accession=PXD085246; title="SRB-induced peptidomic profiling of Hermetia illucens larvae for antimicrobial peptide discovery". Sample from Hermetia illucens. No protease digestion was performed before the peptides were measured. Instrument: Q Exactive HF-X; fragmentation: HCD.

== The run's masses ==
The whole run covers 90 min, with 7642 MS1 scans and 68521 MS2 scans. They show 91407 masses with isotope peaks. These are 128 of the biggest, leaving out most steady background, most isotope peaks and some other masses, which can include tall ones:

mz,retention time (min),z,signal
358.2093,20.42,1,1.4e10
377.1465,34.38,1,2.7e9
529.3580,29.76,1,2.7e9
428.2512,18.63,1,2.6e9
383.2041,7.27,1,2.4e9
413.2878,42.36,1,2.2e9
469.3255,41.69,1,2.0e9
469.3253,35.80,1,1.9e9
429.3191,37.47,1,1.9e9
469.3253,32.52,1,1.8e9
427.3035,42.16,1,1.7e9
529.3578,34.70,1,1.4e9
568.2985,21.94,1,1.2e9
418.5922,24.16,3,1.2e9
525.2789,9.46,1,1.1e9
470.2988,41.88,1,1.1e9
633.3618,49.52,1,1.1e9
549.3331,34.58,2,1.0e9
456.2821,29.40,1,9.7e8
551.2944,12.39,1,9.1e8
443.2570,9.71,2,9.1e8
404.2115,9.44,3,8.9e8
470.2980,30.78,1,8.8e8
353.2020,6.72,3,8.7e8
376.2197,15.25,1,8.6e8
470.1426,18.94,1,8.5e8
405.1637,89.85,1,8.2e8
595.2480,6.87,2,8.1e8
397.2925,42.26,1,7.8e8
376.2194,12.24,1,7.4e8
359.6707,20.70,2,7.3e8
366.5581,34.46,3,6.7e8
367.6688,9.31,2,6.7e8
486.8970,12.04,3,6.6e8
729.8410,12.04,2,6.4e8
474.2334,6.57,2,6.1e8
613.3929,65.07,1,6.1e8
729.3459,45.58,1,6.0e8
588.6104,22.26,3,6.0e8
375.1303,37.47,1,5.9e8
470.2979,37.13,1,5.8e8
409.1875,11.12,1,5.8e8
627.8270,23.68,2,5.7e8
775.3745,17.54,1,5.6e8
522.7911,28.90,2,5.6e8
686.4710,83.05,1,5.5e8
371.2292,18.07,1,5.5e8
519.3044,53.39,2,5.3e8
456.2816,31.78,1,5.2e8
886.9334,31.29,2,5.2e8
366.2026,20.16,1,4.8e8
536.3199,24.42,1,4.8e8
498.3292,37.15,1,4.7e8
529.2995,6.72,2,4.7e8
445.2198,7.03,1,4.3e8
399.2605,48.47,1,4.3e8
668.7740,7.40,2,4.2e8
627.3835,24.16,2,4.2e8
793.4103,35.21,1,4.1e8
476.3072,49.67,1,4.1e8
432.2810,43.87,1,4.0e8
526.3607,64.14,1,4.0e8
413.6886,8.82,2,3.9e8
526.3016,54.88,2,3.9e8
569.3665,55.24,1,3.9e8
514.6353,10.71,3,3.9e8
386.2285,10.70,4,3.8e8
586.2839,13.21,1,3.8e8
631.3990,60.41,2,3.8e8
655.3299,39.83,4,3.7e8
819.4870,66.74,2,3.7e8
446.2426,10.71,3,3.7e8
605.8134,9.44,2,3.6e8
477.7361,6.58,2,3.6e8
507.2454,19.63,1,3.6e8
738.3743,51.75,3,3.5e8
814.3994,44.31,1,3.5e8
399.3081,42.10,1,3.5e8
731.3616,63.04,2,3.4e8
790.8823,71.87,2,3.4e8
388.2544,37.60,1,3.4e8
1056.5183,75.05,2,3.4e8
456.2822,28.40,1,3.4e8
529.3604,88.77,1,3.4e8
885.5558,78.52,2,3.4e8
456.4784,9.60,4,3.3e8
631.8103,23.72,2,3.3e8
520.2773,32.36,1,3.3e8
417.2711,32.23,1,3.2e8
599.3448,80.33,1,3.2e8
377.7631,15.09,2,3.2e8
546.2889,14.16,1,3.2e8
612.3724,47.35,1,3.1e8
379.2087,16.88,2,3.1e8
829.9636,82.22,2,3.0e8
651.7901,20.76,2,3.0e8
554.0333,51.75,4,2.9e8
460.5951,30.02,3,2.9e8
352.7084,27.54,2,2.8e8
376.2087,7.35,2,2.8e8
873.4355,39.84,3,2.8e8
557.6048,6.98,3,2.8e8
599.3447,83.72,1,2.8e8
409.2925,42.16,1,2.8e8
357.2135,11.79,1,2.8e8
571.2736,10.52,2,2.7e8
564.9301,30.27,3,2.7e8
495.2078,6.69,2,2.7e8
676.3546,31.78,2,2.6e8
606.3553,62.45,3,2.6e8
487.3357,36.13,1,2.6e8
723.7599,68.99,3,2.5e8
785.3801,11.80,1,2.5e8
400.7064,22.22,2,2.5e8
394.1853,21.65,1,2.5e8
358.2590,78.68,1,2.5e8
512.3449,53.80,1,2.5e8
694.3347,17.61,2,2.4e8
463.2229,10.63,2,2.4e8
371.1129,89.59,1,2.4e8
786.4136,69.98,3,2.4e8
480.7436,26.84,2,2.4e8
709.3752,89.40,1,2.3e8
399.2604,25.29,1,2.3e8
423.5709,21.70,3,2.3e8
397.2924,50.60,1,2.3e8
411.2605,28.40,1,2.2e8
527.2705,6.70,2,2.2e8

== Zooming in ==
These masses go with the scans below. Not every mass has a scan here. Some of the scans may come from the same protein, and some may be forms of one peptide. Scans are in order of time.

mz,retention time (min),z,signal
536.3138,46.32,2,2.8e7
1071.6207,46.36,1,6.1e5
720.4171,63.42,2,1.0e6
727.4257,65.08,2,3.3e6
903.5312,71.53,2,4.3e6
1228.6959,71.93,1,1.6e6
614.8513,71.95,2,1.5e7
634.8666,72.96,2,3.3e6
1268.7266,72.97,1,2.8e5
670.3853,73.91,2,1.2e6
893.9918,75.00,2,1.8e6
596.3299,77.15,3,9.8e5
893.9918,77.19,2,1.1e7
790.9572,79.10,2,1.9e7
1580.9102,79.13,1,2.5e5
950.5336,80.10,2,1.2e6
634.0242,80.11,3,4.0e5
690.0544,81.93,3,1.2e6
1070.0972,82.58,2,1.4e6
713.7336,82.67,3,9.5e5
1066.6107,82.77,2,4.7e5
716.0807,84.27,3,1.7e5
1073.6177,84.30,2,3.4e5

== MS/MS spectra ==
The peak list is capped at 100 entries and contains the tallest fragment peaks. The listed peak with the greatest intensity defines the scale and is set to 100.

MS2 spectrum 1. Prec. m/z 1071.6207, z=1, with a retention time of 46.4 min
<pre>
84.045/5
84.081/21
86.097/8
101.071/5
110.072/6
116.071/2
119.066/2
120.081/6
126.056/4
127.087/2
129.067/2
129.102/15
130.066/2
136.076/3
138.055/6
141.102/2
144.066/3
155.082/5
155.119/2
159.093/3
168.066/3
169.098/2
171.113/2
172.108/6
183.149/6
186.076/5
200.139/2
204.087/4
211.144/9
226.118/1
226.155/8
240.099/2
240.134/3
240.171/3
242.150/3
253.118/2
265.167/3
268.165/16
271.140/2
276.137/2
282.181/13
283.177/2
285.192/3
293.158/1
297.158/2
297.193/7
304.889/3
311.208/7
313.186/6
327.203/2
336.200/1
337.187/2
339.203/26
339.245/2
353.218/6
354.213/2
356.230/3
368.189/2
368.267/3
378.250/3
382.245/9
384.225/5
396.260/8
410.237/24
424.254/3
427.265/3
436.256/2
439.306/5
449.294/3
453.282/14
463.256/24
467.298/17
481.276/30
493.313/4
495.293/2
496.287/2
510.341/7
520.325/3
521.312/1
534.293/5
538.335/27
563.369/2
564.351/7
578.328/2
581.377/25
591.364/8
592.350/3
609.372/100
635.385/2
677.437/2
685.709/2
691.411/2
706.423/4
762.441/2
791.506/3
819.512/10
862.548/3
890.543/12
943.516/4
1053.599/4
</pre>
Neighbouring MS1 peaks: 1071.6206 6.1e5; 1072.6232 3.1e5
Peak labels: immonium K-NH3 at 84.081, immonium L/I at 86.097, immonium Y at 136.076, b2 at 226.155, int AAP at 240.134, int GLA at 242.150, y2 at 253.118, int PGL at 268.165, int APL at 282.181, b3 at 283.177, int GLAA at 313.186, int LAAA at 327.203, int PGLA at 339.203, int AAPL at 353.218, a4 at 368.267, b4 at 396.260, int PGLAA at 410.237, a5 at 439.306, y4 at 463.256, b5 at 467.298, int PGLAAA at 481.276, a6 at 510.341, b6-H2O at 520.325, b6-NH3 at 521.312, y5 at 534.293, b6 at 538.335, a7 at 581.377, b7-H2O at 591.364, b7-NH3 at 592.350, b7 at 609.372, b8 at 706.423, b9 at 819.512, a10 at 862.548, b10 at 890.543, y10 at 943.516, precursor-H2O at 1053.599
Likeliest peptide: KPGLAAAPLAY
P(correct): 0.99

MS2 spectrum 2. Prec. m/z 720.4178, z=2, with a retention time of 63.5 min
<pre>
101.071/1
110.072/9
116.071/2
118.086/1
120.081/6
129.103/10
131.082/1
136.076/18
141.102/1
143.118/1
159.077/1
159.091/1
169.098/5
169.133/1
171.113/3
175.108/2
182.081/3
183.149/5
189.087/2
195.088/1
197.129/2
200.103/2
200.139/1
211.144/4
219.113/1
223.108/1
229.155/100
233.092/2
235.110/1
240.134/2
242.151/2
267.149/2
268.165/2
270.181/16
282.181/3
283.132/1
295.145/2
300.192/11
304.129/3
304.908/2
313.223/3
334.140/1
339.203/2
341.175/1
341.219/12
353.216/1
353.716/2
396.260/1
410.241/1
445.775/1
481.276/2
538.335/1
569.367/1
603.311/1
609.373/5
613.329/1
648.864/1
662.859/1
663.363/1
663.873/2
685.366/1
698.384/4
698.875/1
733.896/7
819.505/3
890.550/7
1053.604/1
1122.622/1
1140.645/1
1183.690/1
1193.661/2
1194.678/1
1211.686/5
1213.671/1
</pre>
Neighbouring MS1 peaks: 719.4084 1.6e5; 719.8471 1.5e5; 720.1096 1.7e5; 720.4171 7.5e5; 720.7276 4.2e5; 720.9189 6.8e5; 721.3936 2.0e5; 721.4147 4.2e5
Compared with scan 1, the neutral mass is about 368.21 Da heavier. Shared peaks include that scan's b4, b6, b7, b9 and b10.
Peak labels: int SA-CO at 131.082, immonium Y at 136.076, int AP-CO at 141.102, int GL-CO at 143.118, int SA at 159.077, int AP at 169.098, int GL at 171.113, y2-H2O at 211.144, y2 at 229.155, int AY at 235.110, int AAP at 240.134, int GLA at 242.151, int PGL at 268.165, y3-H2O at 282.181, y3 at 300.192, int PGLA at 339.203, int AAPL at 353.216, b8 2+ at 353.716, b4 at 396.260, int PGLAA at 410.241, b10 2+ at 445.775, int PGLAAA at 481.276, b6 at 538.335, y6-H2O at 603.311, b7 at 609.373, b9 at 819.505, b10 at 890.550, b11 at 1053.604, b12-H2O at 1122.622, b12 at 1140.645, a13 at 1183.690, b13-H2O at 1193.661, b13 at 1211.686
Likeliest peptide: KPGLAAAPLAYSAPL
P(correct): 0.99

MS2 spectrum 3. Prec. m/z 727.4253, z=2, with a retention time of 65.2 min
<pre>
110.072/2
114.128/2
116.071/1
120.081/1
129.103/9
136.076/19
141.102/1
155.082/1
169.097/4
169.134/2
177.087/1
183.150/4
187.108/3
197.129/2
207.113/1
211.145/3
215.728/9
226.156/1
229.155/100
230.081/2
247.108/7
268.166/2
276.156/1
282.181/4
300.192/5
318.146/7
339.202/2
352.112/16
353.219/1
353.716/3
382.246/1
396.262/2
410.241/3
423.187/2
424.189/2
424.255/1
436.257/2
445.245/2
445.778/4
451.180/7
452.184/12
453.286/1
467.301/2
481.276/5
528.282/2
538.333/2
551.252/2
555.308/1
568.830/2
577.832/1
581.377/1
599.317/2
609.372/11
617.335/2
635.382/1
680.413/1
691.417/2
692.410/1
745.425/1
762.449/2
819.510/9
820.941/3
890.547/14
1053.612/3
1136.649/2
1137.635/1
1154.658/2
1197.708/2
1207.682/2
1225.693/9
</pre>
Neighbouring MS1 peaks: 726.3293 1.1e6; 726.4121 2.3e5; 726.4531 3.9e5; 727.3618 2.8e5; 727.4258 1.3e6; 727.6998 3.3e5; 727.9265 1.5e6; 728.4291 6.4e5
Against scan 1, this peptide measures about 382.22 Da heavier. Shared peaks include that scan's b2, b4, b5, b6, b7, b9 and b10.
Peak labels: immonium Y at 136.076, int AP-CO at 141.102, int PG at 155.082, int AP at 169.097, y2-H2O at 211.145, b2 at 226.156, y2 at 229.155, int PGL at 268.166, y3-H2O at 282.181, y3 at 300.192, int PGLA at 339.202, int AAPL at 353.219, b8 2+ at 353.716, b4 at 396.262, int PGLAA at 410.241, int PLAY at 445.245, b10 2+ at 445.778, b5 at 467.301, int PGLAAA at 481.276, b6 at 538.333, b12-H2O 2+ at 568.830, b12 2+ at 577.832, a7 at 581.377, b7 at 609.372, y6-H2O at 617.335, b9 at 819.510, b10 at 890.547, b11 at 1053.612, b12-H2O at 1136.649, b12-NH3 at 1137.635, b12 at 1154.658, a13 at 1197.708, b13-H2O at 1207.682, b13 at 1225.693
Likeliest peptide: KPGLAAAPLAYTAPL
P(correct): 0.99

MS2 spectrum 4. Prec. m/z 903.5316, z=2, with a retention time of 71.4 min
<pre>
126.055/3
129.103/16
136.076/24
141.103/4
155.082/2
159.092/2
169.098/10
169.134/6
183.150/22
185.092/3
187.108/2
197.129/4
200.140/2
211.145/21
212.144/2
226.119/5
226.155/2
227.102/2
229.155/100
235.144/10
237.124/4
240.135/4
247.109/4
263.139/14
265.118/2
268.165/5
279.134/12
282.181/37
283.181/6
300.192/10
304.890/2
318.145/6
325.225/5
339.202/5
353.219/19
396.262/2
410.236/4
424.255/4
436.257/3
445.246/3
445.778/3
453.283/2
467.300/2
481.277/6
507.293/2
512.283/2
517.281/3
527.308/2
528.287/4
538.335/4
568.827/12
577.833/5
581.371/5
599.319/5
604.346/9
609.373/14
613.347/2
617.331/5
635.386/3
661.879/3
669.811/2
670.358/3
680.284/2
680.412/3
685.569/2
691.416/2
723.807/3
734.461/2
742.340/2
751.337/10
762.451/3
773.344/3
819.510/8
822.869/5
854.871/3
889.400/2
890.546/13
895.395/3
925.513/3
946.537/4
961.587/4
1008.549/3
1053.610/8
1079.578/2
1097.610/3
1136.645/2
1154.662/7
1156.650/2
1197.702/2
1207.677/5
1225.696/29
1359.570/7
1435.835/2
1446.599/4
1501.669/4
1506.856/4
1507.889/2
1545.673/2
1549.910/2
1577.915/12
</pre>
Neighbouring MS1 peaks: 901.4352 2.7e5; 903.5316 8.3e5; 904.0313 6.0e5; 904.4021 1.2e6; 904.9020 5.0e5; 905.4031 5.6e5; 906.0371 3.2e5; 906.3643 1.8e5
Compared with scan 3, the neutral mass is about 352.21 Da heavier. Recurring here: scan 3's b10, b10 2+, b11, b12, b12 2+, b13, y2 and y3.
Peak labels: immonium Y at 136.076, int AP-CO at 141.103, int PG at 155.082, int AP at 169.098, y2-H2O at 211.145, b2 at 226.155, y2 at 229.155, int YT-CO at 237.124, int AAP at 240.135, int YT-H2O at 247.109, int YT at 265.118, int PGL at 268.165, y3-H2O at 282.181, b3 at 283.181, y3 at 300.192, int PGLA at 339.202, y4-H2O at 353.219, b4 at 396.262, int PLAY at 445.246, b10 2+ at 445.778, b5 at 467.300, int PGLAAA at 481.277, b11 2+ at 527.308, b6 at 538.335, b12-H2O 2+ at 568.827, b12 2+ at 577.833, y6 at 581.371, b13-H2O 2+ at 604.346, b7 at 609.373, b13 2+ at 613.347, int PLAYTA at 617.331, b14 2+ at 661.879, b9 at 819.510, b10 at 890.546, b11 at 1053.610, b12-H2O at 1136.645, b12 at 1154.662, a13 at 1197.702, b13-H2O at 1207.677, b13 at 1225.696, b15 at 1435.835, a17 at 1549.910, b17 at 1577.915
Likeliest peptide: KPGLAAAPLAYTAPLAAPL
P(correct): 0.99

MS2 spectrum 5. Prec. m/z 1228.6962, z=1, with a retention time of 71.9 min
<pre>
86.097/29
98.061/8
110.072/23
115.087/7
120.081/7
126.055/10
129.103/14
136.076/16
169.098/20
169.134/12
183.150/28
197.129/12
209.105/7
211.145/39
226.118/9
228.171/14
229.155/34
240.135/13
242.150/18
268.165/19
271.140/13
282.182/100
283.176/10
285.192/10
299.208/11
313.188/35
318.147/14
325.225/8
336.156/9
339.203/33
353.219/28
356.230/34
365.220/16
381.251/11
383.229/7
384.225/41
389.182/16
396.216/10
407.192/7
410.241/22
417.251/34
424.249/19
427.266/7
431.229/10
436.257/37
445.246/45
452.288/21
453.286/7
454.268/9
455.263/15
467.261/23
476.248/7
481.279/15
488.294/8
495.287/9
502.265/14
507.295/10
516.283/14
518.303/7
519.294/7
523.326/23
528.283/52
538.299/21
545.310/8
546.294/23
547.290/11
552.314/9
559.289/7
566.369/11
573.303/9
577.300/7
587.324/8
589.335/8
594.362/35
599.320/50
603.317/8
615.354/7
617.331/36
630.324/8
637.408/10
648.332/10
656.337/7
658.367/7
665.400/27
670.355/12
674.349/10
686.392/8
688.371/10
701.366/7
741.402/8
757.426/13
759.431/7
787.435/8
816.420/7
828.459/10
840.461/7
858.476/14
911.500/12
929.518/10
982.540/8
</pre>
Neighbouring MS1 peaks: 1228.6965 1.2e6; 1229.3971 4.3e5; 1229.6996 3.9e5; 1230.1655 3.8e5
Compared with scan 3, this peptide measures about 225.15 Da lighter. Recurring here: that scan's y2. Moved by the same mass: scan 3's b5 to 242.150 (b3 here), b6 to 313.188 (b4 here), b7 to 384.225 (b5 here), b9 to 594.362 (b7 here), b10 to 665.400 (b8 here).
Peak labels: immonium L/I at 86.097, immonium Y at 136.076, y2-H2O at 211.145, y2 at 229.155, b3 at 242.150, y3-H2O at 282.182, a4 at 285.192, b4 at 313.188, a5 at 356.230, y4-H2O at 383.229, b5 at 384.225, a6 at 453.286, b6 at 481.279, a7 at 566.369, b7 at 594.362, y6-H2O at 617.331, a8 at 637.408, b8 at 665.400, b9 at 828.459, b10-H2O at 911.500, b10 at 929.518, b11-H2O at 982.540
Likeliest peptide: GLAAAPLAYTAPL
P(correct): 0.95

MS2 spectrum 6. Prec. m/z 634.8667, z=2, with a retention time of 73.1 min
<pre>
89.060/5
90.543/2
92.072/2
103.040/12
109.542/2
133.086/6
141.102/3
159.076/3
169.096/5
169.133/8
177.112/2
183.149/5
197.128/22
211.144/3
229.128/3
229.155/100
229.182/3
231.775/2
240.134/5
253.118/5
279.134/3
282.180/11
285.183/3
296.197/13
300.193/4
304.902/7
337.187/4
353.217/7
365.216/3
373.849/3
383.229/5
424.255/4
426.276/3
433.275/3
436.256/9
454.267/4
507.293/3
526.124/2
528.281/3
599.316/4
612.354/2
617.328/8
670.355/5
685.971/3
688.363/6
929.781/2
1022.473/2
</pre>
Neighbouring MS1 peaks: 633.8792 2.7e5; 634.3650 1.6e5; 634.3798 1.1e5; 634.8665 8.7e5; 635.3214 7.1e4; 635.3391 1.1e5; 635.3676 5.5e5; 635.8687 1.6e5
Compared with scan 4, the neutral mass is about 537.33 Da lighter. Recurring here: scan 4's y2 and y3. Moved by the same mass: scan 4's b9 to 282.180 (b3 here), b10 to 353.217 (b4 here), b12 to 617.328 (b6 here), b13 to 688.363 (b7 here).
Peak labels: a2 at 141.102, b2 at 169.096, y2-H2O at 211.144, y2 at 229.155, int AAP at 240.134, b3 at 282.180, y3 at 300.193, b4 at 353.217, int TAPL at 383.229, b6-H2O at 599.316, b6 at 617.328, b7-H2O at 670.355, b7 at 688.363
Likeliest peptide: APLAYTAPLAAPL
P(correct): 0.98

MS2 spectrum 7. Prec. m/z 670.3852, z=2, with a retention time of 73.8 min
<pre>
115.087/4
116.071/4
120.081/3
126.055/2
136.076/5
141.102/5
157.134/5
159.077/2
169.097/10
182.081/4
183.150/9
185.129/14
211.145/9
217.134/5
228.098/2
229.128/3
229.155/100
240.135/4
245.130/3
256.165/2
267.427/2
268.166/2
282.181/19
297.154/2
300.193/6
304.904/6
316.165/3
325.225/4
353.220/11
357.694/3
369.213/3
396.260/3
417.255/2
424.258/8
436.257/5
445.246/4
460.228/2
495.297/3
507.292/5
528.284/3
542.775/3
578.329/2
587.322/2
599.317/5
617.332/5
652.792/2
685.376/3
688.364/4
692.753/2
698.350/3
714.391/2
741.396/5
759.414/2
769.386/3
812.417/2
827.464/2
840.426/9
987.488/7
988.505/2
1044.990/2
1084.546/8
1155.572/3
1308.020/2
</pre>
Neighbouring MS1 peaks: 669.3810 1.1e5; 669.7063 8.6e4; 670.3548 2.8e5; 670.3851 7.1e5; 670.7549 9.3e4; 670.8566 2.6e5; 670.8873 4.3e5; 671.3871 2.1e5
Against scan 6, this peptide measures about 71.04 Da heavier. The peaks in common include that scan's y2 and y3. Shifted by that mass: scan 6's b2 to 240.135 (b3 here), b3 to 353.220 (b4 here), b4 to 424.258 (b5 here), b6 to 688.364 (b7 here), b7 to 759.414 (b8 here).
Peak labels: a2 at 115.087, immonium Y at 136.076, int AP-CO at 141.102, int LA-CO at 157.134, int AP at 169.097, int LA at 185.129, y2-H2O at 211.145, y2 at 229.155, b3 at 240.135, int LAA at 256.165, y3-H2O at 282.181, y3 at 300.193, a4 at 325.225, b4 at 353.220, a5 at 396.260, b5 at 424.258, int PLAY at 445.246, b6 at 587.322, int PLAYTA at 617.332, b7 at 688.364, b8-H2O at 741.396, b8 at 759.414
Likeliest peptide: AAPLAYTAPLAAPL
P(correct): 0.98

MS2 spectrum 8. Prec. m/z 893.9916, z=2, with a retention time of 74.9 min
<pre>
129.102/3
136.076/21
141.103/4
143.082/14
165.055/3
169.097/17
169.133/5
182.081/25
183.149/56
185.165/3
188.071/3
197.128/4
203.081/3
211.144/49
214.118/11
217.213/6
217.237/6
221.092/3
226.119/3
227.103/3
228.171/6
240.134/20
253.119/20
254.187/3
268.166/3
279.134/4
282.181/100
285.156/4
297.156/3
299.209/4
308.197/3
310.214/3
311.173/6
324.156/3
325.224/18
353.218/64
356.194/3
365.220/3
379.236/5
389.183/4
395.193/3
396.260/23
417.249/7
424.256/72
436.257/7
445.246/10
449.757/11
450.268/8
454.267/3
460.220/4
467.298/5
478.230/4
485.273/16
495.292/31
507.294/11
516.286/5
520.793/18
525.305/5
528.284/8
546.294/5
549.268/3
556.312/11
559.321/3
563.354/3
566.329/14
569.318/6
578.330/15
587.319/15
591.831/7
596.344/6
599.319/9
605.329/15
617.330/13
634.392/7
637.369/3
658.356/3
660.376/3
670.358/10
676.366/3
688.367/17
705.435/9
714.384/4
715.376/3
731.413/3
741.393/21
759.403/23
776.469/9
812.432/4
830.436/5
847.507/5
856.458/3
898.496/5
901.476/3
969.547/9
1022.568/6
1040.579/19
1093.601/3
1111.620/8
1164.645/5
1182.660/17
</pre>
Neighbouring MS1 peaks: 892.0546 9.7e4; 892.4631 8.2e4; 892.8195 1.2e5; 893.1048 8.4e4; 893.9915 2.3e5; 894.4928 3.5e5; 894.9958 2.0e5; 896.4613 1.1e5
Peak labels: immonium Y at 136.076, y1 at 182.081, int AAA at 214.118, int AAP at 240.134, y2 at 253.119, int APL at 282.181, int AAAP at 311.173, y3 at 324.156, int APLA at 353.218, b4-H2O at 389.183, y4 at 395.193, int PLAAA at 424.256, int PLAAPL at 563.354, b6-H2O at 599.319, y6 at 605.329, b6 at 617.330, a7 at 660.376, b7-H2O at 670.358, y7 at 676.366, b7 at 688.367, a8 at 731.413, b8-H2O at 741.393, b8 at 759.403, b9 at 856.458, b10 at 969.547, b11-H2O at 1022.568, b11 at 1040.579, b12-H2O at 1093.601, b12 at 1111.620, b13-H2O at 1164.645, b13 at 1182.660
Likeliest peptide: AYTAPLAAPLAAAPIAAAY
P(correct): 0.99

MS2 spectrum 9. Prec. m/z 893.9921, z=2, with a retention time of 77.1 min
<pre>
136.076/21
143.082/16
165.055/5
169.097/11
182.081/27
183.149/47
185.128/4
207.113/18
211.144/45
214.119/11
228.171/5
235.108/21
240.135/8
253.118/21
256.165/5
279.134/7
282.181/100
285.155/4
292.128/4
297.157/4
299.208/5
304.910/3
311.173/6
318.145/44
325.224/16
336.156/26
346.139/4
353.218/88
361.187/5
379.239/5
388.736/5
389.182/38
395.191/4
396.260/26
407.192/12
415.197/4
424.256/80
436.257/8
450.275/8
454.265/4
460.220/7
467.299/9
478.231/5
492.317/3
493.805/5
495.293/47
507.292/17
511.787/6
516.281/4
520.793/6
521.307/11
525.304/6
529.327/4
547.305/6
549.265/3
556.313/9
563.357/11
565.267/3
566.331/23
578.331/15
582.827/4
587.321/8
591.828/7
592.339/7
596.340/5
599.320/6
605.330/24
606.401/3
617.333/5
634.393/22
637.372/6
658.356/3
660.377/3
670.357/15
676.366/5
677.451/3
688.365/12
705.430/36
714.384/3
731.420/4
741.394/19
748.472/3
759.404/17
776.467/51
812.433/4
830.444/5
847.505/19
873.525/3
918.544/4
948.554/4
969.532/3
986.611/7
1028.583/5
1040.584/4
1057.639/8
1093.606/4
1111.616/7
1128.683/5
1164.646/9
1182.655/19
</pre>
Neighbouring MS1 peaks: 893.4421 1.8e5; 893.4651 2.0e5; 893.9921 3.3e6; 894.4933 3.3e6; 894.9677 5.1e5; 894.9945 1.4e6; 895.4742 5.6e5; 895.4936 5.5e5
The same precursor as scan 8, but 2 min later. Shared peaks include that scan's b11, b12, b13, y1, y2, y4, y6 and y7.
Peak labels: immonium Y at 136.076, y1 at 182.081, a2 at 207.113, int AAA at 214.119, b2 at 235.108, int AAP at 240.135, y2 at 253.118, int LAA at 256.165, int APL at 282.181, int AAAP at 311.173, b3-H2O at 318.145, b3 at 336.156, int APLA at 353.218, b4-H2O at 389.182, y4 at 395.191, b4 at 407.192, int PLAAA at 424.256, int PLAAP at 450.275, int PLAAAP at 521.307, int PLAAPL at 563.357, b6-H2O at 599.320, y6 at 605.330, b6 at 617.333, a7 at 660.377, b7-H2O at 670.357, y7 at 676.366, b7 at 688.365, b8-H2O at 741.394, b8 at 759.404, b10 at 969.532, y11 at 1028.583, b11 at 1040.584, b12-H2O at 1093.606, b12 at 1111.616, b13-H2O at 1164.646, b13 at 1182.655
Likeliest peptide: AYTAPLAAPLAAAPIAAAY
P(correct): 0.99

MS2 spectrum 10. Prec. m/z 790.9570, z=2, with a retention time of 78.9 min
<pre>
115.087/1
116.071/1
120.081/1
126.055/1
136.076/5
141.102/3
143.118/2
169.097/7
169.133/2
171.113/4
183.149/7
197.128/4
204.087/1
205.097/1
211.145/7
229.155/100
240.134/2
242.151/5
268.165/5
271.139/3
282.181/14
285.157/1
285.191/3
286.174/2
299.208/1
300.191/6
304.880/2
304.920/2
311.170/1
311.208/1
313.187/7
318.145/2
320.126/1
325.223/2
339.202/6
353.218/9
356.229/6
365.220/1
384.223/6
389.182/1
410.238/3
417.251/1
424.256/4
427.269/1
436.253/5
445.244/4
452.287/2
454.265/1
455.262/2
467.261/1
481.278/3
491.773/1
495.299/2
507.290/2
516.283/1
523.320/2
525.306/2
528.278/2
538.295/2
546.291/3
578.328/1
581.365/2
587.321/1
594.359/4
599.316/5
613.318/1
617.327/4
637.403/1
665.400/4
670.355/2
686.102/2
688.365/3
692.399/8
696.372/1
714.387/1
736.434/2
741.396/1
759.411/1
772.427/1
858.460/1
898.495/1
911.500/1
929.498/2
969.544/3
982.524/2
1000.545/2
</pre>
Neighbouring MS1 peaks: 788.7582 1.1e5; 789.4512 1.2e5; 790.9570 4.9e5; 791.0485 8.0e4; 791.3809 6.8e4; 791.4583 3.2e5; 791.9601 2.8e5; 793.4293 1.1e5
Against scan 4, the neutral mass is about 225.15 Da lighter. Shared peaks include that scan's y2, y3 and y6. Shifted by that mass: scan 4's b4 to 171.113 (b2 here), b5 to 242.151 (b3 here), b6 to 313.187 (b4 here), b7 to 384.223 (b5 here), b9 to 594.359 (b7 here).
Peak labels: immonium Y at 136.076, int AP-CO at 141.102, a2 at 143.118, int AP at 169.097, b2 at 171.113, y2-H2O at 211.145, y2 at 229.155, int AAP at 240.134, b3 at 242.151, y3-H2O at 282.181, a4 at 285.191, y3 at 300.191, int AAAP at 311.170, b4 at 313.187, y4-H2O at 353.218, a5 at 356.229, b5 at 384.223, int PLAY at 445.244, b6 at 481.278, int PLAYT at 546.291, y6 at 581.365, b7 at 594.359, int PLAYTA at 617.327, a8 at 637.403, b8 at 665.400, y9-H2O at 898.495, b10-H2O at 911.500, b10 at 929.498, y10-H2O at 969.544, b11-H2O at 982.524, b11 at 1000.545
Likeliest peptide: GLAAAPLAYTAPLAAPL
P(correct): 0.99

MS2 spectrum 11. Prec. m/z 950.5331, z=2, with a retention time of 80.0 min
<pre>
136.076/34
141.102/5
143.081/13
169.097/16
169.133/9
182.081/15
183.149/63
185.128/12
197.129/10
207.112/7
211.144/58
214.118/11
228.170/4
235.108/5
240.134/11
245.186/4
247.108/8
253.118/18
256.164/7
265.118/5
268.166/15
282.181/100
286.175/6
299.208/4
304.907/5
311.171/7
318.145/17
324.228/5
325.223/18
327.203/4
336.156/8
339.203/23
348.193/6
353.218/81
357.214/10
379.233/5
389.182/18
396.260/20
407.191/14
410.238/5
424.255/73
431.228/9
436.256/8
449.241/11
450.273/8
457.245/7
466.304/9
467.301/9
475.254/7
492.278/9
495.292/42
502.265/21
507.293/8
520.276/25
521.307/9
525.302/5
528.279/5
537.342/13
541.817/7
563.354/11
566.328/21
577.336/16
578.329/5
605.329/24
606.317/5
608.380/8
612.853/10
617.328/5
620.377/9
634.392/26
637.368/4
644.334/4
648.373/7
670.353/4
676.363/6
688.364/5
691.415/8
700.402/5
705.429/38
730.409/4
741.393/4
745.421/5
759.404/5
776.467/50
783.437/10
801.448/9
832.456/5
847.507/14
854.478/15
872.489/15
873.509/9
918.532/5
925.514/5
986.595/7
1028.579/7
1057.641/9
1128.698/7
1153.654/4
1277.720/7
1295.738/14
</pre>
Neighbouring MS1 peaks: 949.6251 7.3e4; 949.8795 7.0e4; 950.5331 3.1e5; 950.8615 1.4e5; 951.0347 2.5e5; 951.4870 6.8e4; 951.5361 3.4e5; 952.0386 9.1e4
Against scan 9, this peptide measures about 113.08 Da heavier. Shared peaks include scan 9's y1, y2, y6, y7 and y11. Shifted by that mass: scan 9's b2 to 348.193 (b3 here), b3 to 449.241 (b4 here), b4 to 520.276 (b5 here), b6 to 730.409 (b7 here), b7 to 801.448 (b8 here).
Peak labels: immonium Y at 136.076, y1 at 182.081, b2 at 185.128, y2-H2O at 235.108, y2 at 253.118, b3 at 348.193, b4-H2O at 431.228, b4 at 449.241, a5 at 492.278, b5-H2O at 502.265, b5 at 520.276, y6 at 605.329, b6 at 617.328, y7 at 676.363, b7 at 730.409, b8-H2O at 783.437, b8 at 801.448, b9-H2O at 854.478, b9 at 872.489, y11 at 1028.579, b12 at 1153.654, b14-H2O at 1277.720, b14 at 1295.738
Likeliest peptide: LAYTAPLAAPLAAAPIAAAY
P(correct): 0.99

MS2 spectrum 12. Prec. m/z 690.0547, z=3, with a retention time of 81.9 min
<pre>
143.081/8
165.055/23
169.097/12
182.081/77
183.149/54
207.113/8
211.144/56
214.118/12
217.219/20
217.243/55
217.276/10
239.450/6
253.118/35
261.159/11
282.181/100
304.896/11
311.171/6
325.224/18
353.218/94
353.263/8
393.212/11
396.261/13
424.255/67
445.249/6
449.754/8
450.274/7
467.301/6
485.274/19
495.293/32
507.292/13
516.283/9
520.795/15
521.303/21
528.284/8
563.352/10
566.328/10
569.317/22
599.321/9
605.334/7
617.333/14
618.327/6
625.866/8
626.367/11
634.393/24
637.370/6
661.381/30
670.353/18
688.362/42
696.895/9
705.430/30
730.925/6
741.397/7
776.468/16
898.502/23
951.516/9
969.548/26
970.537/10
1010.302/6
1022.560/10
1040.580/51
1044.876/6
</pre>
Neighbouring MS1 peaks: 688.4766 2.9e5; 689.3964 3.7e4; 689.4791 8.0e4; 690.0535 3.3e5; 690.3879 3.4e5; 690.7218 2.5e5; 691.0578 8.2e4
Against scan 11, the neutral mass is about 168.09 Da heavier. Shared peaks include that scan's y1, y2 and y6. Shifted by that mass: that scan's b2 to 353.218 (b4 here), b3 to 516.283 (b5 here), b4 to 617.333 (b6 here), b5 to 688.362 (b7 here), b7 to 898.502 (b9 here).
Peak labels: int AA at 143.081, b2 at 169.097, y1 at 182.081, int PL-CO at 183.149, int PL at 211.144, int AAA at 214.118, y2 at 253.118, b3 at 282.181, int AAAP at 311.171, a4 at 325.224, b4 at 353.218, int PLAAA at 424.255, int PLAAP at 450.274, b5 at 516.283, int PLAAPL at 563.352, b6-H2O at 599.321, y6 at 605.334, b6 at 617.333, b7-H2O at 670.353, b7 at 688.362, b9 at 898.502, b10-H2O at 951.516, b10 at 969.548, b11-H2O at 1022.560, b11 at 1040.580
Likeliest peptide: APLAYTAPLAAPLAAAPIAAAY
P(correct): 0.99

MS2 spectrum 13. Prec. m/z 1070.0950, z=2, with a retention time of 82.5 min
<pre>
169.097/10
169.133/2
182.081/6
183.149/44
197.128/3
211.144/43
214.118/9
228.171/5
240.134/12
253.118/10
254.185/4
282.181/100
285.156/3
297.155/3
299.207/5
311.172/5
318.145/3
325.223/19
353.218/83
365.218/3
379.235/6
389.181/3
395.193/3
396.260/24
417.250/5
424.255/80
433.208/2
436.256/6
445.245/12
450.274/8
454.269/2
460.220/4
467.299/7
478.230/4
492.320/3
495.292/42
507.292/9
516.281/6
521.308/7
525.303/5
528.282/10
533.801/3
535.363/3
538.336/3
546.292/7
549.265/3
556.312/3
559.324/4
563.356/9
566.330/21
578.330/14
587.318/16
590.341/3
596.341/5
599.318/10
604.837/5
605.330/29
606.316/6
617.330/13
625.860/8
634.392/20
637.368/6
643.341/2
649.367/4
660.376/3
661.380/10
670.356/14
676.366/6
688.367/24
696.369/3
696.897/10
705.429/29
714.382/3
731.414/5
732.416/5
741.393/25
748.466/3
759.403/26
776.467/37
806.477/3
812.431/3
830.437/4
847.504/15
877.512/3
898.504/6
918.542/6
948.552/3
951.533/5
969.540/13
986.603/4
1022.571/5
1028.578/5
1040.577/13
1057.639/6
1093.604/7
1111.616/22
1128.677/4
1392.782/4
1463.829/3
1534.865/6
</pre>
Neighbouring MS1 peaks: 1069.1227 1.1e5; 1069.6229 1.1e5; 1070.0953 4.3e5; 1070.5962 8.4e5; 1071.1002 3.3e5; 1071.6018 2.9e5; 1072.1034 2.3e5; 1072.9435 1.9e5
Against scan 12, this peptide measures about 71.03 Da heavier. The peaks in common include scan 12's y1, y2 and y6. Shifted by that mass: scan 12's b2 to 240.134 (b3 here), b3 to 353.218 (b4 here), b4 to 424.255 (b5 here), b5 to 587.318 (b6 here), b6 to 688.367 (b7 here).
Peak labels: y1 at 182.081, int AAA at 214.118, b3 at 240.134, y2 at 253.118, int APL at 282.181, int AAAP at 311.172, a4 at 325.223, b4 at 353.218, y4 at 395.193, a5 at 396.260, b5 at 424.255, int YTAP at 433.208, int PLAY at 445.245, int PLAAP at 450.274, int PLAAAP at 521.308, int PLAYT at 546.292, a6 at 559.324, int PLAAPL at 563.356, b6 at 587.318, y6 at 605.330, int PLAYTA at 617.330, a7 at 660.376, b7-H2O at 670.356, y7 at 676.366, b7 at 688.367, a8 at 731.414, b8-H2O at 741.393, b8 at 759.403, b10-H2O at 951.533, b10 at 969.540, b11-H2O at 1022.571, y11 at 1028.578, b11 at 1040.577, b12-H2O at 1093.604, b12 at 1111.616, b15 at 1392.782, b16 at 1463.829, b17 at 1534.865
Likeliest peptide: AAPLAYTAPLAAPLAAAPIAAAY
P(correct): 0.99

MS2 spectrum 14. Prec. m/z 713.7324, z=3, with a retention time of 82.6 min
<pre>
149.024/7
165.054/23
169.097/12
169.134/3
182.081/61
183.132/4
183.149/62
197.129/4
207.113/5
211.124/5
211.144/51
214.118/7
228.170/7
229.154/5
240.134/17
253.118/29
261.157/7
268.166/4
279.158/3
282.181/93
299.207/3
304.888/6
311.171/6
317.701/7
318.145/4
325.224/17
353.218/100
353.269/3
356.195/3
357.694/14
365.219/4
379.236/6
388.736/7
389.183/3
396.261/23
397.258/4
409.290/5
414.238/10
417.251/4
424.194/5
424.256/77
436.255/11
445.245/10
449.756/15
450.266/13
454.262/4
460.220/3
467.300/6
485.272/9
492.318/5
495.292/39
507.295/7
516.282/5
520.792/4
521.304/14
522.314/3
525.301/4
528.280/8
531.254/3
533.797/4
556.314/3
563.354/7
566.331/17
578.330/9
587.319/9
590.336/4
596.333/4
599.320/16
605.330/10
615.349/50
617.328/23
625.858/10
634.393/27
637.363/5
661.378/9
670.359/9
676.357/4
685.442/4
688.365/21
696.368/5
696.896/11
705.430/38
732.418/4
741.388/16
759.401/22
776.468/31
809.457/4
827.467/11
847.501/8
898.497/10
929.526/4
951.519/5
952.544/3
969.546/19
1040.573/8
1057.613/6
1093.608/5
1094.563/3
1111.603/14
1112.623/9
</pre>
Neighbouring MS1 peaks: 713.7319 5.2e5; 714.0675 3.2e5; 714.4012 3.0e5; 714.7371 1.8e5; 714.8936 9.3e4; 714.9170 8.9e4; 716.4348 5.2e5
The same neutral mass as scan 13, in a different charge state and at about the same time. The peaks in common include that scan's b6, b7, b8, b10, b11, y1, y2 and y6.
Peak labels: y1 at 182.081, int AAA at 214.118, b3 at 240.134, y2 at 253.118, int APL at 282.181, int AAAP at 311.171, a4 at 325.224, b4 at 353.218, a5 at 396.261, b5 at 424.256, int PLAY at 445.245, int PLAAAP at 521.304, int PLAAPL at 563.354, b6 at 587.319, y6 at 605.330, int PLAYTA at 617.328, b7-H2O at 670.359, b7 at 688.365, b8-H2O at 741.388, b8 at 759.401, b10 at 969.546, b11 at 1040.573, b12-H2O at 1093.608
Likeliest peptide: AAPLAYTAPLAAPLAAAPIAAAY
P(correct): 0.99

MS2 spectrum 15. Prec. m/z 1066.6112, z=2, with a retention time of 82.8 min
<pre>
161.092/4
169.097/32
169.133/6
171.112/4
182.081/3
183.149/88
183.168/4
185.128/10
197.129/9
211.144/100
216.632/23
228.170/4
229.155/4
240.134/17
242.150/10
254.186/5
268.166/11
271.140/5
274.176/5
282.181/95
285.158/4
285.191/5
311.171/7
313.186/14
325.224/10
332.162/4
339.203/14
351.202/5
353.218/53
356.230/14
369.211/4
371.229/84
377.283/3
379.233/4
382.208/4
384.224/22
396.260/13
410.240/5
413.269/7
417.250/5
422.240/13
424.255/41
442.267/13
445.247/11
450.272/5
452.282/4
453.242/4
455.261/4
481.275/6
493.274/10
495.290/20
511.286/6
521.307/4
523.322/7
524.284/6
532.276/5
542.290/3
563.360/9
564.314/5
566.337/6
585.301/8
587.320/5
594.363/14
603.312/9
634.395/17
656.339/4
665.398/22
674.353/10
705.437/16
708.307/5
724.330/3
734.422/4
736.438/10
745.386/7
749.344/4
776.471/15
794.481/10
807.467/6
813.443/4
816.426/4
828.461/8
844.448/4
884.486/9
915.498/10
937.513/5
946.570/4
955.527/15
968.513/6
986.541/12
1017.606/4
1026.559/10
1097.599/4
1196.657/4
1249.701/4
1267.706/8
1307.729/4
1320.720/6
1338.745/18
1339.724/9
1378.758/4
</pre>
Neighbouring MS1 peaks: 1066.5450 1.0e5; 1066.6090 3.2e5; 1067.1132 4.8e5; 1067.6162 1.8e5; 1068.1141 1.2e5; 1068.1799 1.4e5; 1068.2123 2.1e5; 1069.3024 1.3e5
Peak labels: y2 at 161.092, b2 at 171.112, int AAP at 240.134, b3 at 242.150, y3 at 274.176, int APL at 282.181, a4 at 285.191, int AAAP at 311.171, b4 at 313.186, y4-H2O at 353.218, a5 at 356.230, int SAPL at 369.211, y4 at 371.229, b5 at 384.224, int PLAAA at 424.255, y5 at 442.267, int PLAY at 445.247, int PLAAP at 450.272, b6 at 481.275, int PLAAAP at 521.307, int PLAYS at 532.276, b7 at 594.363, int PLAYSA at 603.312, b8 at 665.398, y9 at 794.481, b9 at 828.461, b10 at 915.498, b11-H2O at 968.513, b11 at 986.541, b13 at 1196.657, b14-H2O at 1249.701, b14 at 1267.706, b15-H2O at 1320.720, b15 at 1338.745
Likeliest peptide: GLAAAPLAYSAPLAAPLAAAPIAA
P(correct): 0.99

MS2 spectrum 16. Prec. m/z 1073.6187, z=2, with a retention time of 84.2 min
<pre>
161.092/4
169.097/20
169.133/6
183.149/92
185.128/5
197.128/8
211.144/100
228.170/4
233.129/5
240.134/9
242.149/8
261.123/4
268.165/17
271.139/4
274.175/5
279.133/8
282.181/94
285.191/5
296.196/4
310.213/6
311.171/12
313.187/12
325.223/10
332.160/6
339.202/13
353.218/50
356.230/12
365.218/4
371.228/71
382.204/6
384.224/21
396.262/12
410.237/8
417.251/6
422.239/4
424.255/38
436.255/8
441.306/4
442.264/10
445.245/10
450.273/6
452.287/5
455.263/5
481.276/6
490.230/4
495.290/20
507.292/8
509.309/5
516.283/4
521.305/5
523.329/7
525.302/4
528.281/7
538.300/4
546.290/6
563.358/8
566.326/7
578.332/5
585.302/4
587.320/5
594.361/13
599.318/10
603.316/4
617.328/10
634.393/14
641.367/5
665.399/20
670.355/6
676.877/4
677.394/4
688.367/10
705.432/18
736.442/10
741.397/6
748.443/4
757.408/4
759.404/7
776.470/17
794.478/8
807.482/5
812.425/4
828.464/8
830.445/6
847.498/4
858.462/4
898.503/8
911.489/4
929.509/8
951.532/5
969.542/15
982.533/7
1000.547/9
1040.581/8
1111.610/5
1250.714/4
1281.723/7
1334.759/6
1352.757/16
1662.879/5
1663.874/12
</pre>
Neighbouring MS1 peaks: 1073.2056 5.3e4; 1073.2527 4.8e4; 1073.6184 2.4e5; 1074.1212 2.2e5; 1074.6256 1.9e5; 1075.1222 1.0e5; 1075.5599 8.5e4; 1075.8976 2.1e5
Compared with scan 10, this peptide measures about 565.32 Da heavier. The peaks in common include scan 10's b3, b4, b5, b6, b7, b8, b10 and b11. Shifted by that mass: that scan's y2 to 794.478 (y9 here).
Peak labels: y2 at 161.092, int AAP at 240.134, b3 at 242.149, y3 at 274.175, int APL at 282.181, a4 at 285.191, int AAAP at 311.171, b4 at 313.187, y4-H2O at 353.218, a5 at 356.230, y4 at 371.228, b5 at 384.224, int PLAAA at 424.255, y5 at 442.264, int PLAY at 445.245, int PLAAP at 450.273, b6 at 481.276, int PLAAAP at 521.305, int PLAYT at 546.290, int PLAAPL at 563.358, b7 at 594.361, int PLAYTA at 617.328, b8 at 665.399, y9 at 794.478, b9 at 828.464, b10-H2O at 911.489, b10 at 929.509, b11-H2O at 982.533, b11 at 1000.547, b14 at 1281.723, b15-H2O at 1334.759, b15 at 1352.757
Likeliest peptide: GLAAAPLAYTAPLAAPLAAAPIAA
P(correct): 0.99

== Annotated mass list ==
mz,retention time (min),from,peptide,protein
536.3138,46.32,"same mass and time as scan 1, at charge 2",KPGLAAAPLAY,Cuticle protein 16.5 (A0A7R8YRB6)
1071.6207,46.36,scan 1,KPGLAAAPLAY,Cuticle protein 16.5 (A0A7R8YRB6)
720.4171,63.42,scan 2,KPGLAAAPLAYSAPL,a variant or close relative of Cuticle protein 16.5 (A0A7R8YRB6)
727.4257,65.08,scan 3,KPGLAAAPLAYTAPL,Cuticle protein 16.5 (A0A7R8YRB6)
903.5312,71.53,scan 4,KPGLAAAPLAYTAPLAAPL,Cuticle protein 16.5 (A0A7R8YRB6)
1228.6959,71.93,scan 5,GLAAAPLAYTAPL,Cuticle protein 16.5 (A0A7R8YRB6)
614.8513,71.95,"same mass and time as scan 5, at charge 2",GLAAAPLAYTAPL,Cuticle protein 16.5 (A0A7R8YRB6)
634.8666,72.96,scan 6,APLAYTAPLAAPL,Cuticle protein 16.5 (A0A7R8YRB6)
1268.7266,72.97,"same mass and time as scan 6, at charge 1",APLAYTAPLAAPL,Cuticle protein 16.5 (A0A7R8YRB6)
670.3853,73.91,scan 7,AAPLAYTAPLAAPL,Cuticle protein 16.5 (A0A7R8YRB6)
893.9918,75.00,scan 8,AYTAPLAAPLAAAPIAAAY,Cuticle protein 16.5 (A0A7R8YRB6)
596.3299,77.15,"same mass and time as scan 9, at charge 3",AYTAPLAAPLAAAPIAAAY,Cuticle protein 16.5 (A0A7R8YRB6)
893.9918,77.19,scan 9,AYTAPLAAPLAAAPIAAAY,Cuticle protein 16.5 (A0A7R8YRB6)
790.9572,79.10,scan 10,GLAAAPLAYTAPLAAPL,Cuticle protein 16.5 (A0A7R8YRB6)
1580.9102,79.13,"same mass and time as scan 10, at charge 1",GLAAAPLAYTAPLAAPL,Cuticle protein 16.5 (A0A7R8YRB6)
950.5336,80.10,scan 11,LAYTAPLAAPLAAAPIAAAY,Cuticle protein 16.5 (A0A7R8YRB6)
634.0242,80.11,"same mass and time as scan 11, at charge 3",LAYTAPLAAPLAAAPIAAAY,Cuticle protein 16.5 (A0A7R8YRB6)
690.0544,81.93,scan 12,APLAYTAPLAAPLAAAPIAAAY,Cuticle protein 16.5 (A0A7R8YRB6)
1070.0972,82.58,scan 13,AAPLAYTAPLAAPLAAAPIAAAY,Cuticle protein 16.5 (A0A7R8YRB6)
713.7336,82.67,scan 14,AAPLAYTAPLAAPLAAAPIAAAY,Cuticle protein 16.5 (A0A7R8YRB6)
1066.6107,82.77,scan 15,GLAAAPLAYSAPLAAPLAAAPIAA,a variant or close relative of Cuticle protein 16.5 (A0A7R8YRB6)
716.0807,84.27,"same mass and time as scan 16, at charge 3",GLAAAPLAYTAPLAAPLAAAPIAA,Cuticle protein 16.5 (A0A7R8YRB6)
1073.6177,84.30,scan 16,GLAAAPLAYTAPLAAPLAAAPIAA,Cuticle protein 16.5 (A0A7R8YRB6)

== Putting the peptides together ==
- Scans 1, 2, 3, 4, 5, 6, 7, 8, 9, 10, 11, 12, 13, 14, 15 and 16: 14 peptides of Cuticle protein 16.5 (HERILL_LOCUS5703, A0A7R8YRB6) or of its close relatives.